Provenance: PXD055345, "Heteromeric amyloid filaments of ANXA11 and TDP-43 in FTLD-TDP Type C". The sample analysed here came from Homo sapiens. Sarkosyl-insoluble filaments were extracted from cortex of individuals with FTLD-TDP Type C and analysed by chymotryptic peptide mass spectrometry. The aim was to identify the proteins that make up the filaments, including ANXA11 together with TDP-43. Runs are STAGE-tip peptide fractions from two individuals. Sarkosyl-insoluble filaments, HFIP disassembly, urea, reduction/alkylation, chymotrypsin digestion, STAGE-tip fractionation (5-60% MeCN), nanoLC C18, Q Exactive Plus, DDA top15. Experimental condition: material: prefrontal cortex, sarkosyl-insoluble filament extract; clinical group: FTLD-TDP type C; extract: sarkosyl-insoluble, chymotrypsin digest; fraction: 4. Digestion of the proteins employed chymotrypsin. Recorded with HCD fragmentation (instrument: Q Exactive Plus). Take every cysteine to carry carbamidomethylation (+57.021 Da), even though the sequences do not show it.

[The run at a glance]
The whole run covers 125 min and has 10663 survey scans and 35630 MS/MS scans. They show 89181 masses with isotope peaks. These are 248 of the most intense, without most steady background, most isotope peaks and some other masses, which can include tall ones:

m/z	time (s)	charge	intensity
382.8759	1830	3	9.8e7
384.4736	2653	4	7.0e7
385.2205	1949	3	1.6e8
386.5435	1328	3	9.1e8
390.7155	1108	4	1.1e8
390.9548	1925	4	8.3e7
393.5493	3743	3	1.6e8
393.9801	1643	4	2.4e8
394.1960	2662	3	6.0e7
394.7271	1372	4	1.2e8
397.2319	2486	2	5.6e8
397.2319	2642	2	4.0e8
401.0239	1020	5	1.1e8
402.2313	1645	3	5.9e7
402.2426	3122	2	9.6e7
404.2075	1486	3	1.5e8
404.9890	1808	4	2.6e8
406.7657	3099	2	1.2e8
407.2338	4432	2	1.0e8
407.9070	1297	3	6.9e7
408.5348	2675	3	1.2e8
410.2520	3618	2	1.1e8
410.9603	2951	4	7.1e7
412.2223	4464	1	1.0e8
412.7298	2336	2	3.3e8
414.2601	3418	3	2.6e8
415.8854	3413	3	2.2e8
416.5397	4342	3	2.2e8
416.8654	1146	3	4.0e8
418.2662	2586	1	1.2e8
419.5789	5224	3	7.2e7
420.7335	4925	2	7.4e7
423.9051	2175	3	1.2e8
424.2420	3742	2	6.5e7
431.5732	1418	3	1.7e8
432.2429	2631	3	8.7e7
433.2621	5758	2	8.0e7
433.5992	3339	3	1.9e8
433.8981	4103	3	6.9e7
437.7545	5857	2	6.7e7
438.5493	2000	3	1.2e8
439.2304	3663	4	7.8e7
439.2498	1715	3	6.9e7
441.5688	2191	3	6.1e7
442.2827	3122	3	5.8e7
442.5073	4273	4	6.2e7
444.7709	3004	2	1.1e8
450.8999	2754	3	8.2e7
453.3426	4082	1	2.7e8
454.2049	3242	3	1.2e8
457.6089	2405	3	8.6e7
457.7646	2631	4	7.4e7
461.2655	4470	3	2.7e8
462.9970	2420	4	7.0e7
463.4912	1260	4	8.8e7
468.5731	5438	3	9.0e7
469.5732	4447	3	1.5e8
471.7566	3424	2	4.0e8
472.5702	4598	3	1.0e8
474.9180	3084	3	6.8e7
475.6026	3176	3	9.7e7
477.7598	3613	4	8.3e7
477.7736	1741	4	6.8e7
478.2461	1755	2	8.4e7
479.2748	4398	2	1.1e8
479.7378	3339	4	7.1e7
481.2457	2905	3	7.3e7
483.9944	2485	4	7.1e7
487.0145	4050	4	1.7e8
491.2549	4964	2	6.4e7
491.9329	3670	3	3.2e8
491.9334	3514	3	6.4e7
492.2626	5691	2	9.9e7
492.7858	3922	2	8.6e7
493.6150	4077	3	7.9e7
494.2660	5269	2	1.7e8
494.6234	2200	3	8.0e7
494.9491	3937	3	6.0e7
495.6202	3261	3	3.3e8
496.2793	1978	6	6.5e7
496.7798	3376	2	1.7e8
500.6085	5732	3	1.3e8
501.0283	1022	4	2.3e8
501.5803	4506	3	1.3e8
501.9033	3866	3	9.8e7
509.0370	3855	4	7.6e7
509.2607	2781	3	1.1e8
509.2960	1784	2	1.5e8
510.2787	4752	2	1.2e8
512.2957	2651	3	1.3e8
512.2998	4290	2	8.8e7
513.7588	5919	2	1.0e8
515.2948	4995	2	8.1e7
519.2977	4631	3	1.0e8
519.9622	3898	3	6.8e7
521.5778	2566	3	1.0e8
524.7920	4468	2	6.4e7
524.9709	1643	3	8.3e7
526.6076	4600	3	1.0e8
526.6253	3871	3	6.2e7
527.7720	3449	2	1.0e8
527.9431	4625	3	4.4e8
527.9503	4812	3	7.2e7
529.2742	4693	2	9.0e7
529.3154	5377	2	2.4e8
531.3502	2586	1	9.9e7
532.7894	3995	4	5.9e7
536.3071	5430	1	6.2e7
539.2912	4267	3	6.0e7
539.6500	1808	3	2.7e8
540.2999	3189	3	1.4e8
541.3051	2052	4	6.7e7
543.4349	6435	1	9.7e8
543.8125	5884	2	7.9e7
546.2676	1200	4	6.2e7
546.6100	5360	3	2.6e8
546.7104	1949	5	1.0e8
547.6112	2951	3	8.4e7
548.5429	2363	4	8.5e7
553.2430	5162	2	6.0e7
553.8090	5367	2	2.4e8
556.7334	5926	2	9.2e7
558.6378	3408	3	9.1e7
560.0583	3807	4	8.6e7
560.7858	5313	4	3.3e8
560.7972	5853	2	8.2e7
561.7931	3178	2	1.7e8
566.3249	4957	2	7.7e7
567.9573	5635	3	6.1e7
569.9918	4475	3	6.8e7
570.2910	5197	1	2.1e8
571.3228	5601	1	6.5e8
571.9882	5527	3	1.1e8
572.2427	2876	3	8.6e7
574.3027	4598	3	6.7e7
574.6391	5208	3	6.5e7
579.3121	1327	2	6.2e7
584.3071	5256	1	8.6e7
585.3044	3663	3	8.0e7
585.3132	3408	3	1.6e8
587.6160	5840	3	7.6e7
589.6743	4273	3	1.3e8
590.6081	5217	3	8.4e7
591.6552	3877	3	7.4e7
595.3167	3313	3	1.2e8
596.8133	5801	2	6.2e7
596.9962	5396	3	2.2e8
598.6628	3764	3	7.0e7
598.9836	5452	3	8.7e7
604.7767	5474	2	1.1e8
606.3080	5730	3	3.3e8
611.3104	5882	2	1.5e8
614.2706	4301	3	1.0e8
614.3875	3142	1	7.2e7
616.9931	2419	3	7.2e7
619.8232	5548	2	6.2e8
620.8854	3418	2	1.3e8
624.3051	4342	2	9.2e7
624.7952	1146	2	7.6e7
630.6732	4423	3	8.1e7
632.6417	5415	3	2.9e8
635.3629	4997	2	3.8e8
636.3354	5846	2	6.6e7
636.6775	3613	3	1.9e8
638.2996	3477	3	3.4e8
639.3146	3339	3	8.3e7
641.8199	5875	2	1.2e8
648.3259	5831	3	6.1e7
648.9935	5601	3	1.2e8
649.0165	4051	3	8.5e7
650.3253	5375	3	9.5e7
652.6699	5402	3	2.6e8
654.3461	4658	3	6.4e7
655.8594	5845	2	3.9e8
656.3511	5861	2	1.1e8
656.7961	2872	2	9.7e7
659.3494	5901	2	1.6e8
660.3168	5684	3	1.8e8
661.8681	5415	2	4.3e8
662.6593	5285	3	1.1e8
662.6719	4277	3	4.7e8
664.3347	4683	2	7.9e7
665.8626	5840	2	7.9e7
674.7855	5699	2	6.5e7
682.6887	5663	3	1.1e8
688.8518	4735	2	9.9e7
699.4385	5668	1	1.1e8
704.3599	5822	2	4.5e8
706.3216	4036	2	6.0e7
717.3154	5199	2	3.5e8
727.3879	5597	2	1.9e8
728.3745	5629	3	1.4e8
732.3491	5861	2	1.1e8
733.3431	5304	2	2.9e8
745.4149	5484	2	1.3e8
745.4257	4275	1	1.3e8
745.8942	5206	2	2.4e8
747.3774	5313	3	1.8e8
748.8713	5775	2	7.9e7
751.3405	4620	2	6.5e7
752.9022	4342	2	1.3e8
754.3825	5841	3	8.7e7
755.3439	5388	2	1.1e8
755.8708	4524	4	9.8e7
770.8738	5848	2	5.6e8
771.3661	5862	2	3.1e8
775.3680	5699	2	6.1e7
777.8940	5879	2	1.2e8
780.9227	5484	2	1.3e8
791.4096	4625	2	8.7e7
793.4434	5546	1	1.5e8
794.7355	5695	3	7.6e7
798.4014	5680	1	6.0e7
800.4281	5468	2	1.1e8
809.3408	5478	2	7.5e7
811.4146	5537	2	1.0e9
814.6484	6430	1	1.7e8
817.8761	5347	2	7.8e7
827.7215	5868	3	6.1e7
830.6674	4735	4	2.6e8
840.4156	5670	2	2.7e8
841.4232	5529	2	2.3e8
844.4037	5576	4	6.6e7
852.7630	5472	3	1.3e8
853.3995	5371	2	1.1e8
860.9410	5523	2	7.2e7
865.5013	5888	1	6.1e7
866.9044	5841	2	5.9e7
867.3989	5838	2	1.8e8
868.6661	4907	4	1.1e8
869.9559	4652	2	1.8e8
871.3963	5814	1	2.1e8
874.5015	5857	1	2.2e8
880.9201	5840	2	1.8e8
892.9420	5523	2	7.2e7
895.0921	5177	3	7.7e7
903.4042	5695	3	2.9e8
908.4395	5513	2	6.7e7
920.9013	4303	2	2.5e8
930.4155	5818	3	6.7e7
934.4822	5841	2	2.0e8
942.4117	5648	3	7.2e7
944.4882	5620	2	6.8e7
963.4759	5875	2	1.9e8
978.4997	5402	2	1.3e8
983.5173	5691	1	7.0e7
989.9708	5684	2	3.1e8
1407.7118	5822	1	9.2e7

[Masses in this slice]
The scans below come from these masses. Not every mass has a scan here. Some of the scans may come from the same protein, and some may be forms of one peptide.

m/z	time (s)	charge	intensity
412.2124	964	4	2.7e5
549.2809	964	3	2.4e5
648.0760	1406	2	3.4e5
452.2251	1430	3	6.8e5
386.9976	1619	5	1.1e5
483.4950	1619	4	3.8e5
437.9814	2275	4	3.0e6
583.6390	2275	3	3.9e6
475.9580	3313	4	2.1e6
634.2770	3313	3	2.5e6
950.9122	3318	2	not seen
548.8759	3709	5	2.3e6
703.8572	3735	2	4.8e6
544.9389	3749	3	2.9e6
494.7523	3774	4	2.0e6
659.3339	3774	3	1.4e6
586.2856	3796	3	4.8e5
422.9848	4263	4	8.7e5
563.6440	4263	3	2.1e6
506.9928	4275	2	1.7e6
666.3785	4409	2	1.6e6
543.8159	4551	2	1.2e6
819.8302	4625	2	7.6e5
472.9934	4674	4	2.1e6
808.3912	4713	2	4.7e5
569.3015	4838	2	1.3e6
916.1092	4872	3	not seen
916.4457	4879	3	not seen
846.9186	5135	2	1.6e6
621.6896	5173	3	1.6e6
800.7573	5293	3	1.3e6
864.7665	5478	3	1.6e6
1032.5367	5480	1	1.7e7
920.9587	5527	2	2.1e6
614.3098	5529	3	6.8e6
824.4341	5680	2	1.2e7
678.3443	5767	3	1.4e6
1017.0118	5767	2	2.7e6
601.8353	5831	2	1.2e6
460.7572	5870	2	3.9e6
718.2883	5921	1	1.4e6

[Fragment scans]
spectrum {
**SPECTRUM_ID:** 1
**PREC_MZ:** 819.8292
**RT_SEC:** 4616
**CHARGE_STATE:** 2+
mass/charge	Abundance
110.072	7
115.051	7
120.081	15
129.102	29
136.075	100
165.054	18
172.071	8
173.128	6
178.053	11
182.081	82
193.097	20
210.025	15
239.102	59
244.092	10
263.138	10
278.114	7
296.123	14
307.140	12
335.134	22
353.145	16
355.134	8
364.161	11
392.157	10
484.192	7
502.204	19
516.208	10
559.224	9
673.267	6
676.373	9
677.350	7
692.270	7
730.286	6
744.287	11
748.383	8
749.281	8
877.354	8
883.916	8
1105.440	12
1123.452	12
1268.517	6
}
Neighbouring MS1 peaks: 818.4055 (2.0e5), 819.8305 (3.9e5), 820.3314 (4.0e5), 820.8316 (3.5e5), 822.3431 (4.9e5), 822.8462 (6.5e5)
Proposed sequence: GSGGGGFGGGGFGGGGYGGGY (prob. 90%)
Explained peaks: 136.08 [imm Y], 182.08 [y1], 239.10 [y2], 335.13 [y4-H2O], 502.20 [b7-H2O], 353.15 [y4], 120.08 [imm F], 296.12 [y3], 1123.45 [b16], 1105.44 [b16-H2O], 744.29 [y9], 516.21 [y5], 559.22 [b8-H2O], 877.35 [b12-H2O], 172.07 [int. GGG], 355.13 [b6-H2O], 115.05 [int. GG], 278.11 [y3-H2O], 730.29 [b11-H2O], 673.27 [b10-H2O]

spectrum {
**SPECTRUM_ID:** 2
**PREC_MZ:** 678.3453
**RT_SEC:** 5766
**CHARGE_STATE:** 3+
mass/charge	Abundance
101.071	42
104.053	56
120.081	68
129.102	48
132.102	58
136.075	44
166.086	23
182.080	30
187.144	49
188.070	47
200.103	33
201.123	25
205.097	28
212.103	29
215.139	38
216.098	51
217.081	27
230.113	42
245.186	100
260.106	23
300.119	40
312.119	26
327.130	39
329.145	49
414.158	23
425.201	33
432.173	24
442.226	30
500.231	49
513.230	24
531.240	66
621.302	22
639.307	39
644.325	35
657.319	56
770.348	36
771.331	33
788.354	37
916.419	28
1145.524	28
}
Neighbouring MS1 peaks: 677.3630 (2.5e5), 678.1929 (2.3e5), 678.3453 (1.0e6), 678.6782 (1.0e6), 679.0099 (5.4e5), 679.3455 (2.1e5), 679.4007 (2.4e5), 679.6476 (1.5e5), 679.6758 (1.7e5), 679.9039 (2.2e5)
Proposed sequence: QAELSQMQTQISETNVIL (prob. 99%)
Explained peaks: 245.19 [y2], 132.10 [y1], 657.32 [b6], 104.05 [imm M], 216.10 [int. SQ], 329.15 [b3], 101.07 [a1], 230.11 [int. QT], 639.31 [b6-H2O], 788.35 [b7], 770.35 [b7-H2O], 200.10 [b2], 425.20 [b4-NH3], 771.33 [b7-NH3], 442.23 [b4], 212.10 [int. QT-H2O], 916.42 [b8], 1145.52 [b10], 217.08 [int. SE], 312.12 [b3-NH3], 201.12 [int. LS], 432.17 [int. SETN], 260.11 [int. QM]

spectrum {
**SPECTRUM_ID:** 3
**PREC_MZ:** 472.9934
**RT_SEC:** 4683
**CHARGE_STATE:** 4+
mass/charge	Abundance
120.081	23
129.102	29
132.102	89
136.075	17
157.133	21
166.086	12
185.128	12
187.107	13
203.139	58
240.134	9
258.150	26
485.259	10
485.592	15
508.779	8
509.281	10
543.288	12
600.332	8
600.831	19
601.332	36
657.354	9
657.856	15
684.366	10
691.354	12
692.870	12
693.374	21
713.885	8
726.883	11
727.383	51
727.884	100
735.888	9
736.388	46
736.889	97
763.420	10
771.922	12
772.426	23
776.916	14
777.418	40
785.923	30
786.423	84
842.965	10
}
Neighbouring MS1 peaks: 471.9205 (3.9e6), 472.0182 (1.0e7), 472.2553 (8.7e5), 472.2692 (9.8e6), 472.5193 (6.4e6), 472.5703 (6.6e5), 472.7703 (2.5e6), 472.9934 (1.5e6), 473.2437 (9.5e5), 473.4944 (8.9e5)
Proposed sequence: DTRGLQEGVELPKHYF (prob. 60%)
Explained peaks: 120.08 [imm F], 136.08 [imm Y], 166.09 [y1], 543.29 [b5], 691.35 [y5]

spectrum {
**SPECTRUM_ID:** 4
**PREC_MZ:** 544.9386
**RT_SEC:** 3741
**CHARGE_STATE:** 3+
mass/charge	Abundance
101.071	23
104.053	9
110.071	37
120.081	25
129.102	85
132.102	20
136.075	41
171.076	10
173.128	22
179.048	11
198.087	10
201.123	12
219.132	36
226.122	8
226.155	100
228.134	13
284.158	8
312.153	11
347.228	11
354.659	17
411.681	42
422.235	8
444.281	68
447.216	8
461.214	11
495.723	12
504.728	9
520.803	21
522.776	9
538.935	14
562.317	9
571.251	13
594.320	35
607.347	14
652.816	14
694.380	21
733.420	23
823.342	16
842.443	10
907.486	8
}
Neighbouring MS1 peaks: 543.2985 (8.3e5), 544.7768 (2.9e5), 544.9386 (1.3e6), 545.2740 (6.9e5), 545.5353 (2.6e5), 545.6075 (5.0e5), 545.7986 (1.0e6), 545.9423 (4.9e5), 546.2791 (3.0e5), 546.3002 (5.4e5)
Proposed sequence: QSIMEHNVSYPKSL (prob. 99%)
Explained peaks: 226.16 [int. PK], 444.28 [y4], 411.68 [b7-H2O(2+)], 136.08 [imm Y], 110.07 [imm H], 219.13 [y2], 101.07 [a1], 694.38 [y6], 132.10 [y1], 354.66 [b6-H2O(2+)], 823.34 [b7-NH3], 652.82 [y11(2+)], 607.35 [y5], 538.94 [p-H2O(3+)], 571.25 [b5-H2O], 201.12 [y2-H2O], 347.23 [y3], 312.15 [b3-NH3], 461.21 [b8-H2O(2+)], 198.09 [b2-H2O], 104.05 [imm M], 522.78 [y9(2+)], 504.73 [b9-H2O(2+)], 907.49 [y8]

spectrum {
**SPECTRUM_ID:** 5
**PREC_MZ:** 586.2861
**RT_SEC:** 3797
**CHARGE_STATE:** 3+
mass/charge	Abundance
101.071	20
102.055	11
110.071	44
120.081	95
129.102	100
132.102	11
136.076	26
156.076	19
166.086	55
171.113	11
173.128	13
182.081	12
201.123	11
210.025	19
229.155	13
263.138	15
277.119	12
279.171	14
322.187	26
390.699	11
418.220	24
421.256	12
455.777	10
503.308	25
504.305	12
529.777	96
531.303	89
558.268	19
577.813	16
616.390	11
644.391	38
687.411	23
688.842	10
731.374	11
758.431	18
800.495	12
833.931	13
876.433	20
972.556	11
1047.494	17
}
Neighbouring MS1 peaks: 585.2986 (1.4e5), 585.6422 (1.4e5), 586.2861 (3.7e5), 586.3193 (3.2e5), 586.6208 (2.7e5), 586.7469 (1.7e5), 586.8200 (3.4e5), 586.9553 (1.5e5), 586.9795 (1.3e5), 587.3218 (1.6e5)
Proposed sequence: RFNIINCEKSNSQF (prob. 99%)
Explained peaks: 120.08 [imm F], 531.30 [b4], 166.09 [y1], 644.39 [b5], 503.31 [a4], 418.22 [b3], 101.07 [imm Q], 758.43 [b6], 1047.49 [b8], 277.12 [y2-NH3], 616.39 [a5], 102.06 [imm E], 688.84 [b11(2+)]

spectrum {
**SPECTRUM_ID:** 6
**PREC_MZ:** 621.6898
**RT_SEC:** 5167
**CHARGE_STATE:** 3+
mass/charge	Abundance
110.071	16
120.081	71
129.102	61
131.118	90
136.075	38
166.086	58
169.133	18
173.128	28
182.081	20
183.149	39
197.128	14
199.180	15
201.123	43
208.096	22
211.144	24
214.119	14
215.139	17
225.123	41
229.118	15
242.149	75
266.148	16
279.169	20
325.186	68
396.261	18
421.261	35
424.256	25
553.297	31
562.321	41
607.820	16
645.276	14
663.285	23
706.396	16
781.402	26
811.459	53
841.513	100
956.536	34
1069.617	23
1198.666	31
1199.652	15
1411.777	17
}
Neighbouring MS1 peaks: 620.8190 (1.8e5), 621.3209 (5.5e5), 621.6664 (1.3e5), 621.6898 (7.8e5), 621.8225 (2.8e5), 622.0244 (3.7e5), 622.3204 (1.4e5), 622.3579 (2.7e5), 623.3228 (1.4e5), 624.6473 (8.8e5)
Proposed sequence: LQPLNVEIDPEIQKVK (prob. 90%)
Explained peaks: 841.51 [y7], 242.15 [b2], 325.19 [int. PLN], 129.10 [y1-H2O], 811.46 [y14(2+)], 225.12 [b2-NH3], 421.26 [y7(2+)], 956.54 [y8], 553.30 [int. PLNVE], 1198.67 [y10], 424.26 [int. PLNV], 1069.62 [y9], 1411.78 [y12], 706.40 [y12(2+)]

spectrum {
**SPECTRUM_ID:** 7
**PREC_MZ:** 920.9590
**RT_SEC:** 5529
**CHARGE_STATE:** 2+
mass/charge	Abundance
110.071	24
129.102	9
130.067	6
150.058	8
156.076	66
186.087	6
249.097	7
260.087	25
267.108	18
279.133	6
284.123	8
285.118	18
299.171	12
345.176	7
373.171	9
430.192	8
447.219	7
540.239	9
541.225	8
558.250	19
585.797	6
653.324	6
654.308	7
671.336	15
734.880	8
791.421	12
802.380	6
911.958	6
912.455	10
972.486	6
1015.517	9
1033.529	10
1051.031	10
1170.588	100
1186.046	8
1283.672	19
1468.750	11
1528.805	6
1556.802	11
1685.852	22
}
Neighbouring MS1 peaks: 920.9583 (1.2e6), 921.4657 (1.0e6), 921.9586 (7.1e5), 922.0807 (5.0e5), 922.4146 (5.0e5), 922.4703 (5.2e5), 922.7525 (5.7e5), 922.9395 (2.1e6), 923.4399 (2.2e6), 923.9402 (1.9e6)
Proposed sequence: SGDLGQLPTGIRDFVEH (prob. 99%)
Explained peaks: 1170.59 [y10], 156.08 [y1], 260.09 [b3], 110.07 [imm H], 1685.85 [b16], 1283.67 [y11], 558.25 [b6], 267.11 [y2-H2O], 285.12 [y2], 671.34 [b7], 299.17 [int. LGQ], 791.42 [y14(2+)], 1556.80 [b15], 1468.75 [y13], 912.46 [p-NH3(2+)], 373.17 [b4], 540.24 [b6-H2O], 541.23 [b6-NH3], 430.19 [b5], 734.88 [y13(2+)], 654.31 [b7-NH3], 345.18 [a4], 585.80 [y10(2+)], 653.32 [b7-H2O], 802.38 [y6], 911.96 [p-H2O(2+)], 972.49 [y8], 186.09 [int. GQ], 1528.81 [a15]

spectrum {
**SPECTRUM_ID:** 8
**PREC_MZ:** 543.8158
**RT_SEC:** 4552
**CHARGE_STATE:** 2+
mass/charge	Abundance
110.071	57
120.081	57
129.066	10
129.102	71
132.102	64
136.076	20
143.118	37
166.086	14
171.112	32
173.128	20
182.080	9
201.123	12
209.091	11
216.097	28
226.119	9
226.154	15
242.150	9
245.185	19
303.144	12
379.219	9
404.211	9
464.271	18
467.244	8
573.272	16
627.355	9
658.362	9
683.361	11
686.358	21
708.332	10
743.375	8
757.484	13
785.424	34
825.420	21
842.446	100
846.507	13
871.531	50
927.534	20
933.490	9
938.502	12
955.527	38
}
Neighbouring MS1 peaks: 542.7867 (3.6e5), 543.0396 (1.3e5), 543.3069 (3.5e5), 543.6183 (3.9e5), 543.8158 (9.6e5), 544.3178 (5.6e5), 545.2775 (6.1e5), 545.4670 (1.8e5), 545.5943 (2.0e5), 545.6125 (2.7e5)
Proposed sequence: TNNSRIVGLL (prob. 99%)
Explained peaks: 842.45 [b8], 132.10 [y1], 871.53 [y8], 955.53 [b9], 143.12 [int. GL-CO], 785.42 [b7], 171.11 [int. GL], 216.10 [b2], 825.42 [b8-NH3], 686.36 [b6], 927.53 [a9], 245.19 [y2], 573.27 [b5], 757.48 [y7], 938.50 [b9-NH3], 658.36 [a6]

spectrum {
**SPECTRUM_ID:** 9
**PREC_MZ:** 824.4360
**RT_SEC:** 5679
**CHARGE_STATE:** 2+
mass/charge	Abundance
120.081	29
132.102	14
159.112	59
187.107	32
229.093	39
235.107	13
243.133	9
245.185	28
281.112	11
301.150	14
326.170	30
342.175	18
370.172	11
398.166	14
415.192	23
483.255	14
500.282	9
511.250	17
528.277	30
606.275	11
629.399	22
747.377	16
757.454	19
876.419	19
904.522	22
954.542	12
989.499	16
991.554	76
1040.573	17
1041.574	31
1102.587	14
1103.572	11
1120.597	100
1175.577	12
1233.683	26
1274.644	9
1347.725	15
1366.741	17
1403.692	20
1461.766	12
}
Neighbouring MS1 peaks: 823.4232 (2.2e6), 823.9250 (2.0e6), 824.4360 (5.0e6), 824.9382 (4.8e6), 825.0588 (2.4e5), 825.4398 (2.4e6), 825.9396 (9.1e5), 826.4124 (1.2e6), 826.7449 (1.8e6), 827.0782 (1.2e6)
Proposed sequence: SVNNLESFQRVELL (prob. 99%)
Explained peaks: 1120.60 [y9], 991.55 [y8], 159.11 [a2], 229.09 [int. NN], 187.11 [b2], 528.28 [b5], 120.08 [imm F], 245.19 [y2], 1233.68 [y10], 415.19 [b4], 904.52 [y7], 629.40 [y5], 1403.69 [b12], 757.45 [y6], 342.18 [int. NNL], 511.25 [b5-NH3], 1347.73 [y11], 301.15 [b3], 1102.59 [y9-H2O], 398.17 [b4-NH3], 132.10 [y1], 235.11 [int. SF], 1461.77 [y12], 1175.58 [b10], 1103.57 [y9-NH3], 500.28 [a5], 243.13 [int. LE], 1274.64 [b11]

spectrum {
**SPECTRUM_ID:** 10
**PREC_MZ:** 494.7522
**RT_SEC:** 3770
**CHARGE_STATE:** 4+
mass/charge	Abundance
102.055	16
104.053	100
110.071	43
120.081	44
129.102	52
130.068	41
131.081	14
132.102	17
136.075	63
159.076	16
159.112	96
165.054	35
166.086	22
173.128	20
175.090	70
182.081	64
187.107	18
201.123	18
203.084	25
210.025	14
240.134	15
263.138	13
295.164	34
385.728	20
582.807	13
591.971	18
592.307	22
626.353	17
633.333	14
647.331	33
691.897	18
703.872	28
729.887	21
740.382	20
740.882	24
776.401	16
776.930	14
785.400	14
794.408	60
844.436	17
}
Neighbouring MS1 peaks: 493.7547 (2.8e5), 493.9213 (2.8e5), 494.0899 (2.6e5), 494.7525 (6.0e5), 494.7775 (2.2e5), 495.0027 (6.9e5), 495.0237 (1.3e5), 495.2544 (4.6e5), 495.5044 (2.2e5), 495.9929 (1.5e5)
Proposed sequence: MASVETDRGVKEQLHLY (prob. 90%)
Explained peaks: 104.05 [imm M], 159.11 [int. SV-CO], 175.09 [a2], 182.08 [y1], 136.08 [imm Y], 794.41 [y13(2+)], 110.07 [imm H], 295.16 [y2], 203.08 [b2], 592.31 [y15(3+) M+1], 729.89 [y12(2+)], 187.11 [int. SV], 591.97 [y15(3+)], 159.08 [int. AS], 102.06 [imm E], 785.40 [y13-H2O(2+)], 131.08 [int. AS-CO]

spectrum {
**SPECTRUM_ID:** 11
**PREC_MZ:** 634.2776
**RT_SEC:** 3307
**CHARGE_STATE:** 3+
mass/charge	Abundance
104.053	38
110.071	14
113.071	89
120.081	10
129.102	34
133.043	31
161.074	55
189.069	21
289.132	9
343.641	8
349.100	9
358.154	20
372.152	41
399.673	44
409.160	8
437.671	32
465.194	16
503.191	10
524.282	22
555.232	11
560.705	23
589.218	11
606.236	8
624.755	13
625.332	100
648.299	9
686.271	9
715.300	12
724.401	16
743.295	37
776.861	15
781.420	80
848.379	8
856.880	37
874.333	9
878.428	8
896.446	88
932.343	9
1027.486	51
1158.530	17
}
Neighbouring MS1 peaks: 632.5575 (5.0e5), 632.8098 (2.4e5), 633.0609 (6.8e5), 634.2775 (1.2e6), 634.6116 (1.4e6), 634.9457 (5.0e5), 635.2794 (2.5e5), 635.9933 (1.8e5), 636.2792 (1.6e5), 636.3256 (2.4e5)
Proposed sequence: GMCKEHMMDGVTTRTF (prob. 99%)
Explained peaks: 625.33 [y5], 896.45 [y8], 781.42 [y7], 161.07 [a2], 1027.49 [y9], 372.15 [b6(2+)], 104.05 [imm M], 856.88 [y14(2+)], 743.30 [b6], 437.67 [b7(2+)], 133.04 [imm C(cam)], 560.71 [b9(2+)], 524.28 [y4], 189.07 [b2], 1158.53 [y10], 724.40 [y6], 776.86 [y13(2+)], 110.07 [imm H], 715.30 [a6], 589.22 [b10(2+)], 555.23 [int. CKEH], 120.08 [imm F], 503.19 [b8(2+)], 648.30 [y11(2+)], 349.10 [b3], 874.33 [b7], 289.13 [int. CK], 878.43 [y8-H2O], 606.24 [b5]

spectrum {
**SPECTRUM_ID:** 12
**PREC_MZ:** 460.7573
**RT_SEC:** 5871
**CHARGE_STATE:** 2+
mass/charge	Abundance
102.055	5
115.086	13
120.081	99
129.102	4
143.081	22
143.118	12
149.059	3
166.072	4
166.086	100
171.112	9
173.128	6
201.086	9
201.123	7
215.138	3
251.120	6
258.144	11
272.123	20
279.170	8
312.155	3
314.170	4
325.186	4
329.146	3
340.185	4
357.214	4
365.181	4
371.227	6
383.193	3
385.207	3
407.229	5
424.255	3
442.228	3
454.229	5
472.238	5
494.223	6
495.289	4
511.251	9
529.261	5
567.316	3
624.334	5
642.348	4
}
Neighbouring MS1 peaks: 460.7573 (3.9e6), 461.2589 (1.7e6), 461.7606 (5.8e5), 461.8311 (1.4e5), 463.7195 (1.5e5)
Proposed sequence: AAEISIGLF (prob. 95%)
Explained peaks: 166.09 [y1], 120.08 [imm F], 143.08 [b2], 272.12 [b3], 115.09 [a2], 143.12 [int. IG-CO], 258.14 [int. SIG], 201.09 [int. AE], 171.11 [int. IG], 279.17 [y2], 201.12 [int. IS], 173.13 [int. IS-CO], 371.23 [int. ISIG], 472.24 [b5], 624.33 [b7-H2O], 454.23 [b5-H2O], 102.06 [imm E], 357.21 [a4], 314.17 [int. AEI], 642.35 [b7], 385.21 [b4], 567.32 [b6-H2O]

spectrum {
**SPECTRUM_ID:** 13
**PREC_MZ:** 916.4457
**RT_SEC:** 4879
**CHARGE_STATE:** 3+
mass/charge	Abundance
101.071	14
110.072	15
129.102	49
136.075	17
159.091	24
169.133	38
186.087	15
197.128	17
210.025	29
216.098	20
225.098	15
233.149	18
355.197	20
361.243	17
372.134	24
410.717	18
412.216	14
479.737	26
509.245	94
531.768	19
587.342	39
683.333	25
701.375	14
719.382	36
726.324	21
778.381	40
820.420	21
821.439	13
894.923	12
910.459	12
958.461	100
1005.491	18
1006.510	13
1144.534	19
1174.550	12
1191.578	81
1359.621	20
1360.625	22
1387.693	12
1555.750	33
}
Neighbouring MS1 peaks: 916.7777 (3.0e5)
Proposed sequence: HSVGQPLTGQGEPVSQWPCNPEKTL isolated at M+1 (prob. 99%)
Explained peaks: 958.46 [y8], 509.25 [b5], 1191.58 [b12], 778.38 [y13(2+)], 587.34 [y5], 169.13 [int. PV-CO], 719.38 [b7], 1555.75 [y13], 479.74 [y8(2+)], 372.13 [int. PCN], 159.09 [imm W], 1360.63 [y11 M+1], 726.32 [int. PCNPEK], 820.42 [b8], 355.20 [int. PEK], 1359.62 [y11], 216.10 [int. SQ], 1144.53 [y9], 531.77 [b11(2+)], 233.15 [y2], 410.72 [b8(2+)], 361.24 [y3], 197.13 [int. PV], 110.07 [imm H], 186.09 [int. GQ], 225.10 [b2], 101.07 [imm Q], 701.38 [y6], 412.22 [int. PVSQ], 894.92 [b17(2+)], 1174.55 [b12-NH3], 1387.69 [b14]

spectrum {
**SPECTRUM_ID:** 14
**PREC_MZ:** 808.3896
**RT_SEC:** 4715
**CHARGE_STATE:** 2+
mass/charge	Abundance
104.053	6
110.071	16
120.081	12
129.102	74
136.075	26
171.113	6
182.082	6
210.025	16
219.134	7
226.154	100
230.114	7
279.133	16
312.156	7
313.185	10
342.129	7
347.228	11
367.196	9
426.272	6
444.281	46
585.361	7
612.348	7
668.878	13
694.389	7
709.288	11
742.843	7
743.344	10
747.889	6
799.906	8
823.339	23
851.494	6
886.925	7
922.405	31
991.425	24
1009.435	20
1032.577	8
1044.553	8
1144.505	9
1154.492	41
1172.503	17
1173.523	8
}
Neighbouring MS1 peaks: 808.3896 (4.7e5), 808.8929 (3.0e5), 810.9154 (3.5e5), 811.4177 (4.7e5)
Compared with scan 4, the neutral mass is about 17.03 Da lighter. Recurring here: that scan's y2, y3 and y4.
Proposed sequence: (pyro)-QSIMEHNVSYPKSL (prob. 99%)
Explained peaks: 226.15 [int. PK], 444.28 [y4], 1154.49 [b10-H2O], 922.41 [b8], 136.08 [imm Y], 991.43 [b9-H2O], 823.34 [b7], 1009.44 [b9], 1172.50 [b10], 110.07 [imm H], 347.23 [y3], 709.29 [b6], 743.34 [b13(2+) M+1], 313.19 [int. PKS], 1144.51 [a10], 1044.55 [y9], 742.84 [b13(2+)], 219.13 [y2], 312.16 [b3], 426.27 [y4-H2O], 104.05 [imm M]

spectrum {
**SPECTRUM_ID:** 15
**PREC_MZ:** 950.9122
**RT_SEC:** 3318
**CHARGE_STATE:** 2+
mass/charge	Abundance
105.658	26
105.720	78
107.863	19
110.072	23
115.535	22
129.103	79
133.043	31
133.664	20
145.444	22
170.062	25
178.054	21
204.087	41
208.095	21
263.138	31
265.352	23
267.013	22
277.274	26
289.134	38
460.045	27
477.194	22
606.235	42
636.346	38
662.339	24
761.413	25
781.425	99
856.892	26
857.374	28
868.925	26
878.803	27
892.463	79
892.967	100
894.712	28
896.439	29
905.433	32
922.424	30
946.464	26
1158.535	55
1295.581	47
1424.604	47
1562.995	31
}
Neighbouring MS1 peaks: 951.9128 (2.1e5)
Same neutral mass as scan 11, in a different charge state and at about the same time. Recurring here: scan 11's b5, y7, y8, y10 and y14(2+).
Proposed sequence: GMCKEHMMDGVTTRTF (prob. 90%)
Explained peaks: 781.43 [y7], 1158.54 [y10], 1295.58 [y11], 1424.60 [y12], 606.24 [b5], 133.04 [imm C(cam)], 896.44 [y8], 856.89 [y14(2+)], 110.07 [imm H], 477.19 [b4]

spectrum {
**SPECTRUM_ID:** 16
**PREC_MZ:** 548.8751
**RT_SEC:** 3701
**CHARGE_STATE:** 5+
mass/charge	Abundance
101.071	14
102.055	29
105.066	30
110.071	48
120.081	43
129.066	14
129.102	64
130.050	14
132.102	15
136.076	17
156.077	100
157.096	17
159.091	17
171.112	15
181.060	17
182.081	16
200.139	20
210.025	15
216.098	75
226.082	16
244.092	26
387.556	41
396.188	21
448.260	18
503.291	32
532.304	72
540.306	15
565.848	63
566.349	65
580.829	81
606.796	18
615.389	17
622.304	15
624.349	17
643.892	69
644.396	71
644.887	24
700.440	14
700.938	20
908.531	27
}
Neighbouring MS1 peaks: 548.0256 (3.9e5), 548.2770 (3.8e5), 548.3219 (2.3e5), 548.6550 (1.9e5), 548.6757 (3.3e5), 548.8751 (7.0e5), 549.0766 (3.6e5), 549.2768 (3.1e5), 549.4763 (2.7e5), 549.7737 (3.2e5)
Proposed sequence: unknown

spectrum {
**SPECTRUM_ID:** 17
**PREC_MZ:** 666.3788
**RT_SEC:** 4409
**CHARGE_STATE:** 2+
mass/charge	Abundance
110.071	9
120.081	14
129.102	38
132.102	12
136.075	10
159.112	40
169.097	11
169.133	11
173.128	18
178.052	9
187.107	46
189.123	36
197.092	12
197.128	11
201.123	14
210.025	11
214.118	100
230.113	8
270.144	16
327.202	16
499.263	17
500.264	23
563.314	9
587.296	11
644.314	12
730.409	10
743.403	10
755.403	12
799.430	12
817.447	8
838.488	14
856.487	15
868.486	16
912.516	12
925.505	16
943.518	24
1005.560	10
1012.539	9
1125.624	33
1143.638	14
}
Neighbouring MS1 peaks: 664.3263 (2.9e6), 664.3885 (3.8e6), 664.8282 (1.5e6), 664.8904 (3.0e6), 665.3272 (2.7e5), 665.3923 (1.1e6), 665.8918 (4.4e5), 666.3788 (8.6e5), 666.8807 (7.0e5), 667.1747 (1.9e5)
Proposed sequence: VNLGGSKSISISVA (prob. 90%)
Explained peaks: 214.12 [b2], 187.11 [int. SV], 159.11 [int. SV-CO], 189.12 [y2], 1125.62 [b12-H2O], 943.52 [b10], 173.13 [int. SI-CO], 327.20 [b3], 925.51 [b10-H2O], 856.49 [b9], 201.12 [int. SI], 1143.64 [b12], 197.09 [b2-NH3], 169.10 [int. SV-H2O], 1005.56 [y11], 743.40 [b8], 563.31 [b12-H2O(2+)]

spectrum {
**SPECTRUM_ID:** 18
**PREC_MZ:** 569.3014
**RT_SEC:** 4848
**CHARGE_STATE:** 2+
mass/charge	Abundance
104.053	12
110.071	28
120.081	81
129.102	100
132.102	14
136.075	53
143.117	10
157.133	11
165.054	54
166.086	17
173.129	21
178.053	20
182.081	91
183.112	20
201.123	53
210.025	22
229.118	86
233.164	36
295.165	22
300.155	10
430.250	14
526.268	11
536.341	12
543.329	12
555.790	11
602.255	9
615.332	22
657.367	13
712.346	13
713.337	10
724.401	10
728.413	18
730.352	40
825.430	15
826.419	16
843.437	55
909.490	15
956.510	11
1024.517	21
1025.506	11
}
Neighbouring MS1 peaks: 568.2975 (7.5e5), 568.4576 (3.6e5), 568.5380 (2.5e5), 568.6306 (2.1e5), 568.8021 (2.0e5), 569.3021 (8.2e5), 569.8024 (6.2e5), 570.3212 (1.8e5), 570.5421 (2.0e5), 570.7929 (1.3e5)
Proposed sequence: IDANGMKILY (prob. 99%)
Explained peaks: 182.08 [y1], 229.12 [b2], 843.44 [b8], 201.12 [a2], 136.08 [imm Y], 730.35 [b7], 295.17 [y2], 1024.52 [y9], 826.42 [b8-NH3], 825.43 [b8-H2O], 909.49 [y8], 430.25 [int. GMKI], 712.35 [b7-H2O], 536.34 [y4], 104.05 [imm M], 956.51 [b9], 713.34 [b7-NH3], 300.16 [b3], 724.40 [y6], 602.26 [b6]

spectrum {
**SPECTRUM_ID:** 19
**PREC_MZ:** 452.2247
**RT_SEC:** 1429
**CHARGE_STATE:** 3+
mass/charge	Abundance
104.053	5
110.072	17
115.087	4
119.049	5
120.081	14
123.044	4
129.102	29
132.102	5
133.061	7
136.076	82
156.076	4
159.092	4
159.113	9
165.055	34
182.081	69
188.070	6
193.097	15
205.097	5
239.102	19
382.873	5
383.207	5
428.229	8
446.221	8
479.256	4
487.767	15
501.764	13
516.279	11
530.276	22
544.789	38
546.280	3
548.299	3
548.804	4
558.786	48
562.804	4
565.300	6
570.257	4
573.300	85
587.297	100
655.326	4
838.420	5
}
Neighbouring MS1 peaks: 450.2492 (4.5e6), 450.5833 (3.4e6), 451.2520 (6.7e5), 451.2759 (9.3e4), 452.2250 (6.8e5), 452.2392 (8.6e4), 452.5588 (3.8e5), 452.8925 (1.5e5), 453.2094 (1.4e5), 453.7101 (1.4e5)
Proposed sequence: VARGGGRGSGFGGGY (prob. 90%)
Explained peaks: 587.30 [b14(2+)], 136.08 [imm Y], 182.08 [y1], 558.79 [b13(2+)], 530.28 [b12(2+)], 239.10 [y2], 120.08 [imm F], 501.76 [b11(2+)], 446.22 [p-H2O(3+)], 428.23 [b10(2+)], 205.10 [int. GF], 838.42 [b10-NH3]

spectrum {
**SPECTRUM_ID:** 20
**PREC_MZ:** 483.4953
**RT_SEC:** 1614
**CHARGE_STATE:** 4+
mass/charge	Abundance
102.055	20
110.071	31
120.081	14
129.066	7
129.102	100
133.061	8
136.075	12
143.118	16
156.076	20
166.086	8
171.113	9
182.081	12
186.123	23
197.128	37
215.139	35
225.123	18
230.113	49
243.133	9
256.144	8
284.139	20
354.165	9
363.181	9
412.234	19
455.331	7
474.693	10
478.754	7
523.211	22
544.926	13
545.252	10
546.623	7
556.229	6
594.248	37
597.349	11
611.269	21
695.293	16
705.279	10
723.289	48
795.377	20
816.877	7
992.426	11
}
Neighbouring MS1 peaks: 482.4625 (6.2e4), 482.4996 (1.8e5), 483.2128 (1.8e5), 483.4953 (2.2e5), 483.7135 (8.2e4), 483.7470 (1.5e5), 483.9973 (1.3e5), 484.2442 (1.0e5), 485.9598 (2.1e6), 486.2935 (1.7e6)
Proposed sequence: LGKPWKPGDKEPCAHPN (prob. 90%)
Explained peaks: 230.11 [y2], 110.07 [imm H], 611.27 [y11(2+)], 102.06 [imm E], 412.23 [int. KPW], 143.12 [a2], 695.29 [y6], 544.93 [y14(3+)], 171.11 [b2], 133.06 [y1], 816.88 [y14(2+)]

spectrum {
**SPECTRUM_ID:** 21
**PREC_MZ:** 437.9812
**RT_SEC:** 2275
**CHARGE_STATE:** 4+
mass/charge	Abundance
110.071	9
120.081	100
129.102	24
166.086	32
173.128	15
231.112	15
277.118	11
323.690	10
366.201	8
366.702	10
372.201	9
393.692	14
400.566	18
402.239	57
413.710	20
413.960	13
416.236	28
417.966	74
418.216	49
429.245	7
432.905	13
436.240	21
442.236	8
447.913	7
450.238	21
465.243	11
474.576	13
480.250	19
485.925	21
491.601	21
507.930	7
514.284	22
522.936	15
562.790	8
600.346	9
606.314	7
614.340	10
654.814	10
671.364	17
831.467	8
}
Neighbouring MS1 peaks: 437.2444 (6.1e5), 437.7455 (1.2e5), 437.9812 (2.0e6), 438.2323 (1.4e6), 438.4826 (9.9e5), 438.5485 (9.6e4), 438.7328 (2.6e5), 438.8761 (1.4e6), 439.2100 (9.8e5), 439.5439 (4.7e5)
Proposed sequence: SREREQIKSLNNQF (prob. 99%)
Explained peaks: 120.08 [imm F], 166.09 [y1], 514.28 [b8(2+)], 485.93 [b12(3+)], 450.24 [b7(2+)], 671.36 [b11(2+)], 393.69 [b6(2+)], 277.12 [y2-NH3], 614.34 [b10(2+)], 372.20 [b9(3+)], 447.91 [b11(3+)]

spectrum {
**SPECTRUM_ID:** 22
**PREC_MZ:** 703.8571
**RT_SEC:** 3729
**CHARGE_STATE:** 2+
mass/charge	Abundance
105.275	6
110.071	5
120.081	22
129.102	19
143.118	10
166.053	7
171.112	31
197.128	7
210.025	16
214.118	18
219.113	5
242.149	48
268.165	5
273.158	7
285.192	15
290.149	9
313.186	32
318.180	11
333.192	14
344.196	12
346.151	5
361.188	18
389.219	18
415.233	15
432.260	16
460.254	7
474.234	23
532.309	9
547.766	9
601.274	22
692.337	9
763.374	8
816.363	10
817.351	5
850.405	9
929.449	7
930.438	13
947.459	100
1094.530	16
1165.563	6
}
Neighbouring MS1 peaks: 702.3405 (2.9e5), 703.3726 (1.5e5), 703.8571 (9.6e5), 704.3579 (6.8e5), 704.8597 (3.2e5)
Proposed sequence: VAAAFPSACGKTNL (prob. 99%)
Explained peaks: 947.46 [y9], 242.15 [b3], 313.19 [b4], 171.11 [b2], 474.23 [y9(2+)], 601.27 [int. PSACGK], 120.08 [imm F], 361.19 [int. AAAF], 214.12 [int. AAA], 1094.53 [y10], 432.26 [a5], 285.19 [a4], 930.44 [y9-NH3], 143.12 [a2], 547.77 [y10(2+)], 290.15 [int. AAF], 532.31 [y5], 692.34 [y6], 850.41 [y8], 763.37 [y7], 460.25 [b5], 929.45 [y9-H2O], 1165.56 [y11], 346.15 [int. CGK], 219.11 [int. AF]

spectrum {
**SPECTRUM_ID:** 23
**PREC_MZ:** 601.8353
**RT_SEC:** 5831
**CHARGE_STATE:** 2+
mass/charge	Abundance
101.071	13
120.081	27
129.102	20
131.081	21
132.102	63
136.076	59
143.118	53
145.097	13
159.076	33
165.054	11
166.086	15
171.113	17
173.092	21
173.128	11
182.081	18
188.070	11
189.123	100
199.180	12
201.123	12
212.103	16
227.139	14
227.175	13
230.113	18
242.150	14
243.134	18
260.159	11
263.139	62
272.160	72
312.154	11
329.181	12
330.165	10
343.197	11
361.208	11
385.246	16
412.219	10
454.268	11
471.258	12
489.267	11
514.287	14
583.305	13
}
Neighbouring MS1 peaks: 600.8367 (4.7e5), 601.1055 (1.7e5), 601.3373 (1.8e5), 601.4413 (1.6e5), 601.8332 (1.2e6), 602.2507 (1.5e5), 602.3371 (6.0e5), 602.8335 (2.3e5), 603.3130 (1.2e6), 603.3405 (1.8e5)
Proposed sequence: QLSTIEVATQL (prob. 95%)
Explained peaks: 272.16 [int. VAT], 132.10 [y1], 243.13 [y2-NH3], 242.15 [b2], 514.29 [y5-NH3], 101.07 [a1], 329.18 [b3], 361.21 [y3], 260.16 [y2], 343.20 [y3-H2O], 312.15 [b3-NH3], 412.22 [b4-H2O]

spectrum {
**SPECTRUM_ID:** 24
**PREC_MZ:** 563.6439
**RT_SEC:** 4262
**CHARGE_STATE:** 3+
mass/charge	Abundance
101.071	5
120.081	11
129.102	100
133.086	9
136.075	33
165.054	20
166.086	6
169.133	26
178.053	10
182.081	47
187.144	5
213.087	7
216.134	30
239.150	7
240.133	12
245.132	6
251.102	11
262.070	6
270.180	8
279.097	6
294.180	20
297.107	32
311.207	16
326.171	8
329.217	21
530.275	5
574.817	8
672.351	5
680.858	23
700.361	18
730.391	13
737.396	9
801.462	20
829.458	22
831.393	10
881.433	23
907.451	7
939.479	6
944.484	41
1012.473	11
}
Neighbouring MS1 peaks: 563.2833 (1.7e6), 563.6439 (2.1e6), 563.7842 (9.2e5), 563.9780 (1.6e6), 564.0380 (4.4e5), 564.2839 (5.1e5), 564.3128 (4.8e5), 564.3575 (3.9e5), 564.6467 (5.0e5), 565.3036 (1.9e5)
Proposed sequence: SKLPDLKDAEAVQKF (prob. 99%)
Explained peaks: 216.13 [b2], 680.86 [y12(2+)], 329.22 [b3], 294.18 [y2], 311.21 [b3-H2O], 120.08 [imm F], 737.40 [y13(2+)], 326.17 [int. LPD], 574.82 [y10(2+)], 907.45 [y8], 166.09 [y1], 101.07 [imm Q]
Likely interfering peptide: LMERLSVDY (2+, m/z 563.28): 182.08 [y1], 245.13 [b2], 297.11 [y2], 530.28 [b4], 730.39 [b6], 829.46 [b7], 881.43 [y7], 944.48 [b8], 1012.47 [y8]

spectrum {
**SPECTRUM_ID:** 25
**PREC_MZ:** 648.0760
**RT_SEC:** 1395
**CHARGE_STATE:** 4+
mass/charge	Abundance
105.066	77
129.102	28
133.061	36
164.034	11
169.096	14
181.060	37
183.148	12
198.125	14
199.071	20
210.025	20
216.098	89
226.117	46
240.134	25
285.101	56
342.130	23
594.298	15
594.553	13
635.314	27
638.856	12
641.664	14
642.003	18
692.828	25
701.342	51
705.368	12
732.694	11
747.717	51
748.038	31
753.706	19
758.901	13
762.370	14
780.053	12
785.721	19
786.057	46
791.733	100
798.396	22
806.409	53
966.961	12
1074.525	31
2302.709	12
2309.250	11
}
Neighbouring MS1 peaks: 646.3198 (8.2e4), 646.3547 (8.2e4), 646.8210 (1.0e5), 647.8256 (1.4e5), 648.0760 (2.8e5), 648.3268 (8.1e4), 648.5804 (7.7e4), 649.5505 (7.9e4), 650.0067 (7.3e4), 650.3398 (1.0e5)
Proposed sequence: SQPQSKSSFPLPGRKNKGNSNSEN isolated at M+1 (prob. 90%)
Explained peaks: 791.73 [y22(3+)], 216.10 [b2], 806.41 [y15(2+)], 701.34 [y13(2+)], 133.06 [y1], 1074.53 [b10], 692.83 [y13-NH3(2+)], 199.07 [b2-NH3], 594.30 [b11(2+)], 966.96 [y18(2+)]

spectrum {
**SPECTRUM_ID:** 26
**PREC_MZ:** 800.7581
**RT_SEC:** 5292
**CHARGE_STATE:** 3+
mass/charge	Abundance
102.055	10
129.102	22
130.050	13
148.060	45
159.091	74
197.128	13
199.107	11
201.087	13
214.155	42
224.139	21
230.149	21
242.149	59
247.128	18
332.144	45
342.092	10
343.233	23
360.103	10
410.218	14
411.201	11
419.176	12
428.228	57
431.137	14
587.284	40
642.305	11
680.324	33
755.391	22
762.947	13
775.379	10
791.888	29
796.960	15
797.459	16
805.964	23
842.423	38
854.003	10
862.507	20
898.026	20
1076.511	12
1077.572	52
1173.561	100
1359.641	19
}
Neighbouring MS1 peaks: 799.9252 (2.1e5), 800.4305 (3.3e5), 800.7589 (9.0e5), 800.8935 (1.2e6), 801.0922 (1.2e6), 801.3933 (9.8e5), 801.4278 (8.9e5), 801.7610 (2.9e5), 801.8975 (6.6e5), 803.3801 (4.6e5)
Proposed sequence: TKLPTISQRIVSAQSLAEDDVE (prob. 90%)
Explained peaks: 1077.57 [b20(2+)], 148.06 [y1], 805.96 [b15(2+)], 343.23 [b3], 230.15 [b2], 862.51 [b16(2+)], 898.03 [b17(2+)], 247.13 [y2], 797.46 [b15-H2O(2+) M+1], 796.96 [b15-H2O(2+)], 431.14 [int. AEDD], 130.05 [y1-H2O], 102.06 [imm E], 342.09 [int. EDD-H2O], 360.10 [int. EDD]

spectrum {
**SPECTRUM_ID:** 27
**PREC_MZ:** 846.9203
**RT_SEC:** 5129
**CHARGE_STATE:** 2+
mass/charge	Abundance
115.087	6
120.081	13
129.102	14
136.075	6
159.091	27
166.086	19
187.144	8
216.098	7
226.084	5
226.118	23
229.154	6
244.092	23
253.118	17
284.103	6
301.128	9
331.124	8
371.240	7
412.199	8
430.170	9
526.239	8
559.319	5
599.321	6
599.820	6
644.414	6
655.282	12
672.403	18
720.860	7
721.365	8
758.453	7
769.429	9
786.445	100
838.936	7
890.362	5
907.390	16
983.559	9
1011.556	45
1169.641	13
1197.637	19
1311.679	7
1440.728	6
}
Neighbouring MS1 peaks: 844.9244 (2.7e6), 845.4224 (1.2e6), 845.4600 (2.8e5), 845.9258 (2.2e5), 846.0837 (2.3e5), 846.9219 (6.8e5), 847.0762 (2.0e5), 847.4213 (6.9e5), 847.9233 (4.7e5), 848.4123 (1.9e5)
Proposed sequence: TIRSTLNPQWNESF (prob. 99%)
Explained peaks: 786.45 [b7], 1011.56 [b9], 159.09 [imm W], 244.09 [int. NE], 226.12 [int. PQ], 1197.64 [b10], 166.09 [y1], 672.40 [b6], 253.12 [y2], 907.39 [y7], 120.08 [imm F], 1169.64 [a10], 655.28 [int. PQWNE], 301.13 [int. WN], 430.17 [int. WNE], 983.56 [a9], 526.24 [int. NPQW], 187.14 [a2], 721.37 [b12(2+) M+1], 331.12 [int. NES], 412.20 [int. PQW], 1311.68 [b11], 216.10 [int. NE-CO], 758.45 [a7], 720.86 [b12(2+)], 371.24 [b3], 599.82 [b10(2+) M+1], 599.32 [b10(2+)], 1440.73 [b12], 226.08 [int. NE-H2O], 890.36 [y7-NH3], 559.32 [b5]

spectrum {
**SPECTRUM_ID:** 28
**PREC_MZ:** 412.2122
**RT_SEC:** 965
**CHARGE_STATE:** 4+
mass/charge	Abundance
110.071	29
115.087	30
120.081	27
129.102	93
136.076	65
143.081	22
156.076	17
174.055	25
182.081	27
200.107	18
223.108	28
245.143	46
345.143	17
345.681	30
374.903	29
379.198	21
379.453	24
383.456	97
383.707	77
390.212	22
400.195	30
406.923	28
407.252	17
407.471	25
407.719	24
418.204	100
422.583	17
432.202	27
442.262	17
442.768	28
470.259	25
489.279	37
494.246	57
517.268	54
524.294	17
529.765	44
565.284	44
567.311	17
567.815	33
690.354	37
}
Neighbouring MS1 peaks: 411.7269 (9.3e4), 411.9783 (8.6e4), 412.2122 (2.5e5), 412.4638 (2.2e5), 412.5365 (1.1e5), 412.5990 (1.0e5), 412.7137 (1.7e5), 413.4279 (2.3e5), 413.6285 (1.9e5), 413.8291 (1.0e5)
Proposed sequence: SRSSVAAGGQKGKSYY (prob. 90%)
Explained peaks: 418.20 [b4], 136.08 [imm Y], 494.25 [y9(2+)], 517.27 [b5], 529.77 [y10(2+)], 565.28 [y11(2+)], 489.28 [a5], 400.20 [b4-H2O], 182.08 [y1], 390.21 [a4], 379.20 [int. KSY], 345.14 [y2]

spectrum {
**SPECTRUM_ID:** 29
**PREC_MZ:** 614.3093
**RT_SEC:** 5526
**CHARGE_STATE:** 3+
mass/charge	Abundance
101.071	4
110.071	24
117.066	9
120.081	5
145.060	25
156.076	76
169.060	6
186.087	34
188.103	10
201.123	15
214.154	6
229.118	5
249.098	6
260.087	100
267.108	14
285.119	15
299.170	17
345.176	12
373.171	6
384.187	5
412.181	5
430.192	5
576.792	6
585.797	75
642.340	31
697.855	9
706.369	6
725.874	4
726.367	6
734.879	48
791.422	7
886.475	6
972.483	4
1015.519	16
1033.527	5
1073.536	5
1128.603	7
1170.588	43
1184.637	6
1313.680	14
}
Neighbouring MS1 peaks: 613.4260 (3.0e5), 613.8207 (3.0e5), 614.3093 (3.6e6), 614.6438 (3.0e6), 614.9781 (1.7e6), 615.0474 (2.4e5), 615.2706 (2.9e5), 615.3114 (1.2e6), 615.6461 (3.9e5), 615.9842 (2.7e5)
Same neutral mass as scan 7, in a different charge state and at about the same time. The peaks in common include scan 7's b5, y1, y2, y8, y10, y10(2+), y13(2+) and y14(2+).
Proposed sequence: SGDLGQLPTGIRDFVEH (prob. 99%)
Explained peaks: 260.09 [b3], 156.08 [y1], 585.80 [y10(2+)], 734.88 [y13(2+)], 1170.59 [y10], 186.09 [int. GQ], 642.34 [y11(2+)], 145.06 [b2], 110.07 [imm H], 299.17 [int. LGQ], 285.12 [y2], 201.12 [int. DL-CO], 267.11 [y2-H2O], 345.18 [a4], 117.07 [a2], 697.86 [y12-NH3(2+)], 791.42 [y14(2+)], 726.37 [y13-NH3(2+)], 706.37 [y12(2+)], 576.79 [y10-H2O(2+)], 373.17 [b4], 229.12 [int. DL], 1073.54 [y9], 430.19 [b5], 120.08 [imm F], 412.18 [b5-H2O], 384.19 [y3], 101.07 [imm Q], 972.48 [y8], 725.87 [y13-H2O(2+)]

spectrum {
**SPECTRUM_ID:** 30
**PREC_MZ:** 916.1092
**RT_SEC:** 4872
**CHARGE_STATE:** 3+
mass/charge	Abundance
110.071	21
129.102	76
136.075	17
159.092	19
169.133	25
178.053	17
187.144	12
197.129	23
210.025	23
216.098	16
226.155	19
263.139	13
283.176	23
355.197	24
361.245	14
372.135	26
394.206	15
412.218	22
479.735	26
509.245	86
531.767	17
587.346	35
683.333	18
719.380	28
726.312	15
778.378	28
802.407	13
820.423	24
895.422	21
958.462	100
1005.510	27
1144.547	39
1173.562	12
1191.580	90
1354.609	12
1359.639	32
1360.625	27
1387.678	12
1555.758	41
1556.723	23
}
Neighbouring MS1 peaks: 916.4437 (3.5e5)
Proposed sequence: HSVGQPLTGQGEPVSQWPCNPEKTL (prob. 90%)
Explained peaks: 958.46 [y8], 1191.58 [b12], 509.25 [b5], 1555.76 [y13], 1144.55 [y9], 587.35 [y5], 1359.64 [y11], 778.38 [y13(2+)], 719.38 [b7], 1005.51 [b10], 479.74 [y8(2+)], 372.14 [int. PCN], 169.13 [int. PV-CO], 820.42 [b8], 355.20 [int. PEK], 197.13 [int. PV], 412.22 [int. PVSQ], 110.07 [imm H], 159.09 [imm W], 531.77 [b11(2+)], 216.10 [int. SQ], 361.25 [y3], 802.41 [b8-H2O], 1173.56 [b12-H2O], 1387.68 [b14]

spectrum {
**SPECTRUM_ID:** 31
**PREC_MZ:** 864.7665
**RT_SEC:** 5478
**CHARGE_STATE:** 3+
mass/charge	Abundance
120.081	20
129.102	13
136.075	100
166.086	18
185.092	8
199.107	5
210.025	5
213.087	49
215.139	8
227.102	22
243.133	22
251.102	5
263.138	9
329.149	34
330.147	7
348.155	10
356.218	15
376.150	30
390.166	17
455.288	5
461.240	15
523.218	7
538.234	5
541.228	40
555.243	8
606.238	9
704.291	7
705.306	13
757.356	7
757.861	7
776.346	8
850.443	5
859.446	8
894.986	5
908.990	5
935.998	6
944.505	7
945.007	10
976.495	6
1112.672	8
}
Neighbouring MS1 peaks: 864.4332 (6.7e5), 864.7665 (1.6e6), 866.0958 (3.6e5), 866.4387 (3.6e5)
Proposed sequence: IEIVKNTKSVPEYSEVAYPDYF isolated at M+1 (prob. 90%)
Explained peaks: 136.08 [imm Y], 213.09 [int. PD], 541.23 [y4], 329.15 [y2], 376.15 [int. YPD], 227.10 [int. PE], 243.13 [b2], 120.08 [imm F], 166.09 [y1], 390.17 [int. PEY], 356.22 [b3], 705.31 [int. PEYSEV], 945.01 [b17(2+) M+1], 606.24 [int. PEYSE], 1112.67 [b10], 215.14 [a2], 185.09 [int. PD-CO], 859.45 [b15(2+)], 944.51 [b17(2+)], 523.22 [y4-H2O], 704.29 [y5], 936.00 [b17-NH3(2+)], 908.99 [b16(2+)], 251.10 [int. YS], 199.11 [int. PE-CO], 455.29 [b4], 850.44 [b15-H2O(2+)]

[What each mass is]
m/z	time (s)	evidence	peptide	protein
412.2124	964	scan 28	SRSSVAAGGQKGKSYY	AGTPBP1
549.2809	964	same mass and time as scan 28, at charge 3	SRSSVAAGGQKGKSYY	AGTPBP1
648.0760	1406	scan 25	SQPQSKSSFPLPGRKNKGNSNSEN isolated at M+1	NKIRAS1
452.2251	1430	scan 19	VARGGGRGSGFGGGY	KRT1 (or a close relative), a contaminant
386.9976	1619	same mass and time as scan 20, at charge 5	LGKPWKPGDKEPCAHPN	PCK2
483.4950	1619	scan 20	LGKPWKPGDKEPCAHPN	PCK2
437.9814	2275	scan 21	SREREQIKSLNNQF	KRT1 (or a close relative), a contaminant
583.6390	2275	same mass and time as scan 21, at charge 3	SREREQIKSLNNQF	KRT1 (or a close relative), a contaminant
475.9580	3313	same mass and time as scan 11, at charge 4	GMCKEHMMDGVTTRTF	PRKCA
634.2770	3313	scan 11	GMCKEHMMDGVTTRTF	PRKCA
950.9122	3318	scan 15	GMCKEHMMDGVTTRTF	PRKCA
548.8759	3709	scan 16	not assigned	-
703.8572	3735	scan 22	VAAAFPSACGKTNL	PCK2
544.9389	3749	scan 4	QSIMEHNVSYPKSL	PRKCA
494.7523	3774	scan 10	MASVETDRGVKEQLHLY	NKIRAS1
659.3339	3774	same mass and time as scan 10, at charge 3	MASVETDRGVKEQLHLY	NKIRAS1
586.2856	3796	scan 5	RFNIINCEKSNSQF	AGTPBP1
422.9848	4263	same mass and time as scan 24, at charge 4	SKLPDLKDAEAVQKF	TOMM20
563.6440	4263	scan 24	SKLPDLKDAEAVQKF	TOMM20
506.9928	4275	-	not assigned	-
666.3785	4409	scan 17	VNLGGSKSISISVA	KRT1 (or a close relative), a contaminant
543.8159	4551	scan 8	TNNSRIVGLL	AGTPBP1
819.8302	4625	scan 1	GSGGGGFGGGGFGGGGYGGGY	KRT1 (or a close relative), a contaminant
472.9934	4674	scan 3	DTRGLQEGVELPKHYF (uncertain)	NKIRAS1, if the peptide is right
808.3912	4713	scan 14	(pyro)-QSIMEHNVSYPKSL	PRKCA
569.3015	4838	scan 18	IDANGMKILY	AGTPBP1
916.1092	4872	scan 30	HSVGQPLTGQGEPVSQWPCNPEKTL	PCK2
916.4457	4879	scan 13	HSVGQPLTGQGEPVSQWPCNPEKTL isolated at M+1	PCK2
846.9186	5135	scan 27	TIRSTLNPQWNESF	PRKCA
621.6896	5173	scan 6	LQPLNVEIDPEIQKVK	KRT1 (or a close relative), a contaminant
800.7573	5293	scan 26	TKLPTISQRIVSAQSLAEDDVE	TOMM20
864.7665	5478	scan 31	IEIVKNTKSVPEYSEVAYPDYF isolated at M+1	AGTPBP1
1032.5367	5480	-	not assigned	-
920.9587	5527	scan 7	SGDLGQLPTGIRDFVEH	PCK2
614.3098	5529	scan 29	SGDLGQLPTGIRDFVEH	PCK2
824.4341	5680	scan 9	SVNNLESFQRVELL	NKIRAS1
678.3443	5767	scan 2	QAELSQMQTQISETNVIL	KRT1 (or a close relative), a contaminant
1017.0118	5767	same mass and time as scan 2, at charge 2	QAELSQMQTQISETNVIL	KRT1 (or a close relative), a contaminant
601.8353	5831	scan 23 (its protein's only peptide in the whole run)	QLSTIEVATQL	RAPGEF6 (rests on one peptide)
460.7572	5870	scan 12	AAEISIGLF	PRKCA
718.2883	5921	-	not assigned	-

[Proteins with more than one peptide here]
- Scans 1, 2, 6, 17, 19 and 21: 6 peptides of Keratin, type II cytoskeletal 1 (KRT1, P04264), a common contaminant. These scans cover residues 68-94, 123-143, 162-191 and 320-337 of its 644 residues.
- Scans 4, 11, 12, 14, 15 and 27: 4 peptides of Protein kinase C alpha type (PRKCA, P17252). These scans cover residues 214-227, 444-452, 483-498 and 548-561 of its 672 residues.
- Scans 5, 8, 18, 28 and 31: 5 peptides of Cytosolic carboxypeptidase 1 (AGTPBP1, Q9UPW5). These scans cover residues 13-22, 290-299, 631-652, 763-776 and 812-827 of its 1226 residues.
- Scans 7, 13, 20, 22, 29 and 30: 4 peptides of Phosphoenolpyruvate carboxykinase [GTP], mitochondrial (PCK2, Q16822). These scans cover residues 34-50, 212-236, 298-311 and 405-421 of its 640 residues.
- Scans 9, 10 and 25: 3 peptides of NF-kappa-B inhibitor-interacting Ras-like protein 1 (NKIRAS1, Q9NYS0). These scans cover residues 44-60, 87-100 and 169-192 of its 192 residues. Scan 3 may belong here too.
- Scans 24 and 26: 2 peptides of Mitochondrial import receptor subunit TOM20 homolog (TOMM20, Q15388). These scans cover residues 55-69 and 124-145 of its 145 residues.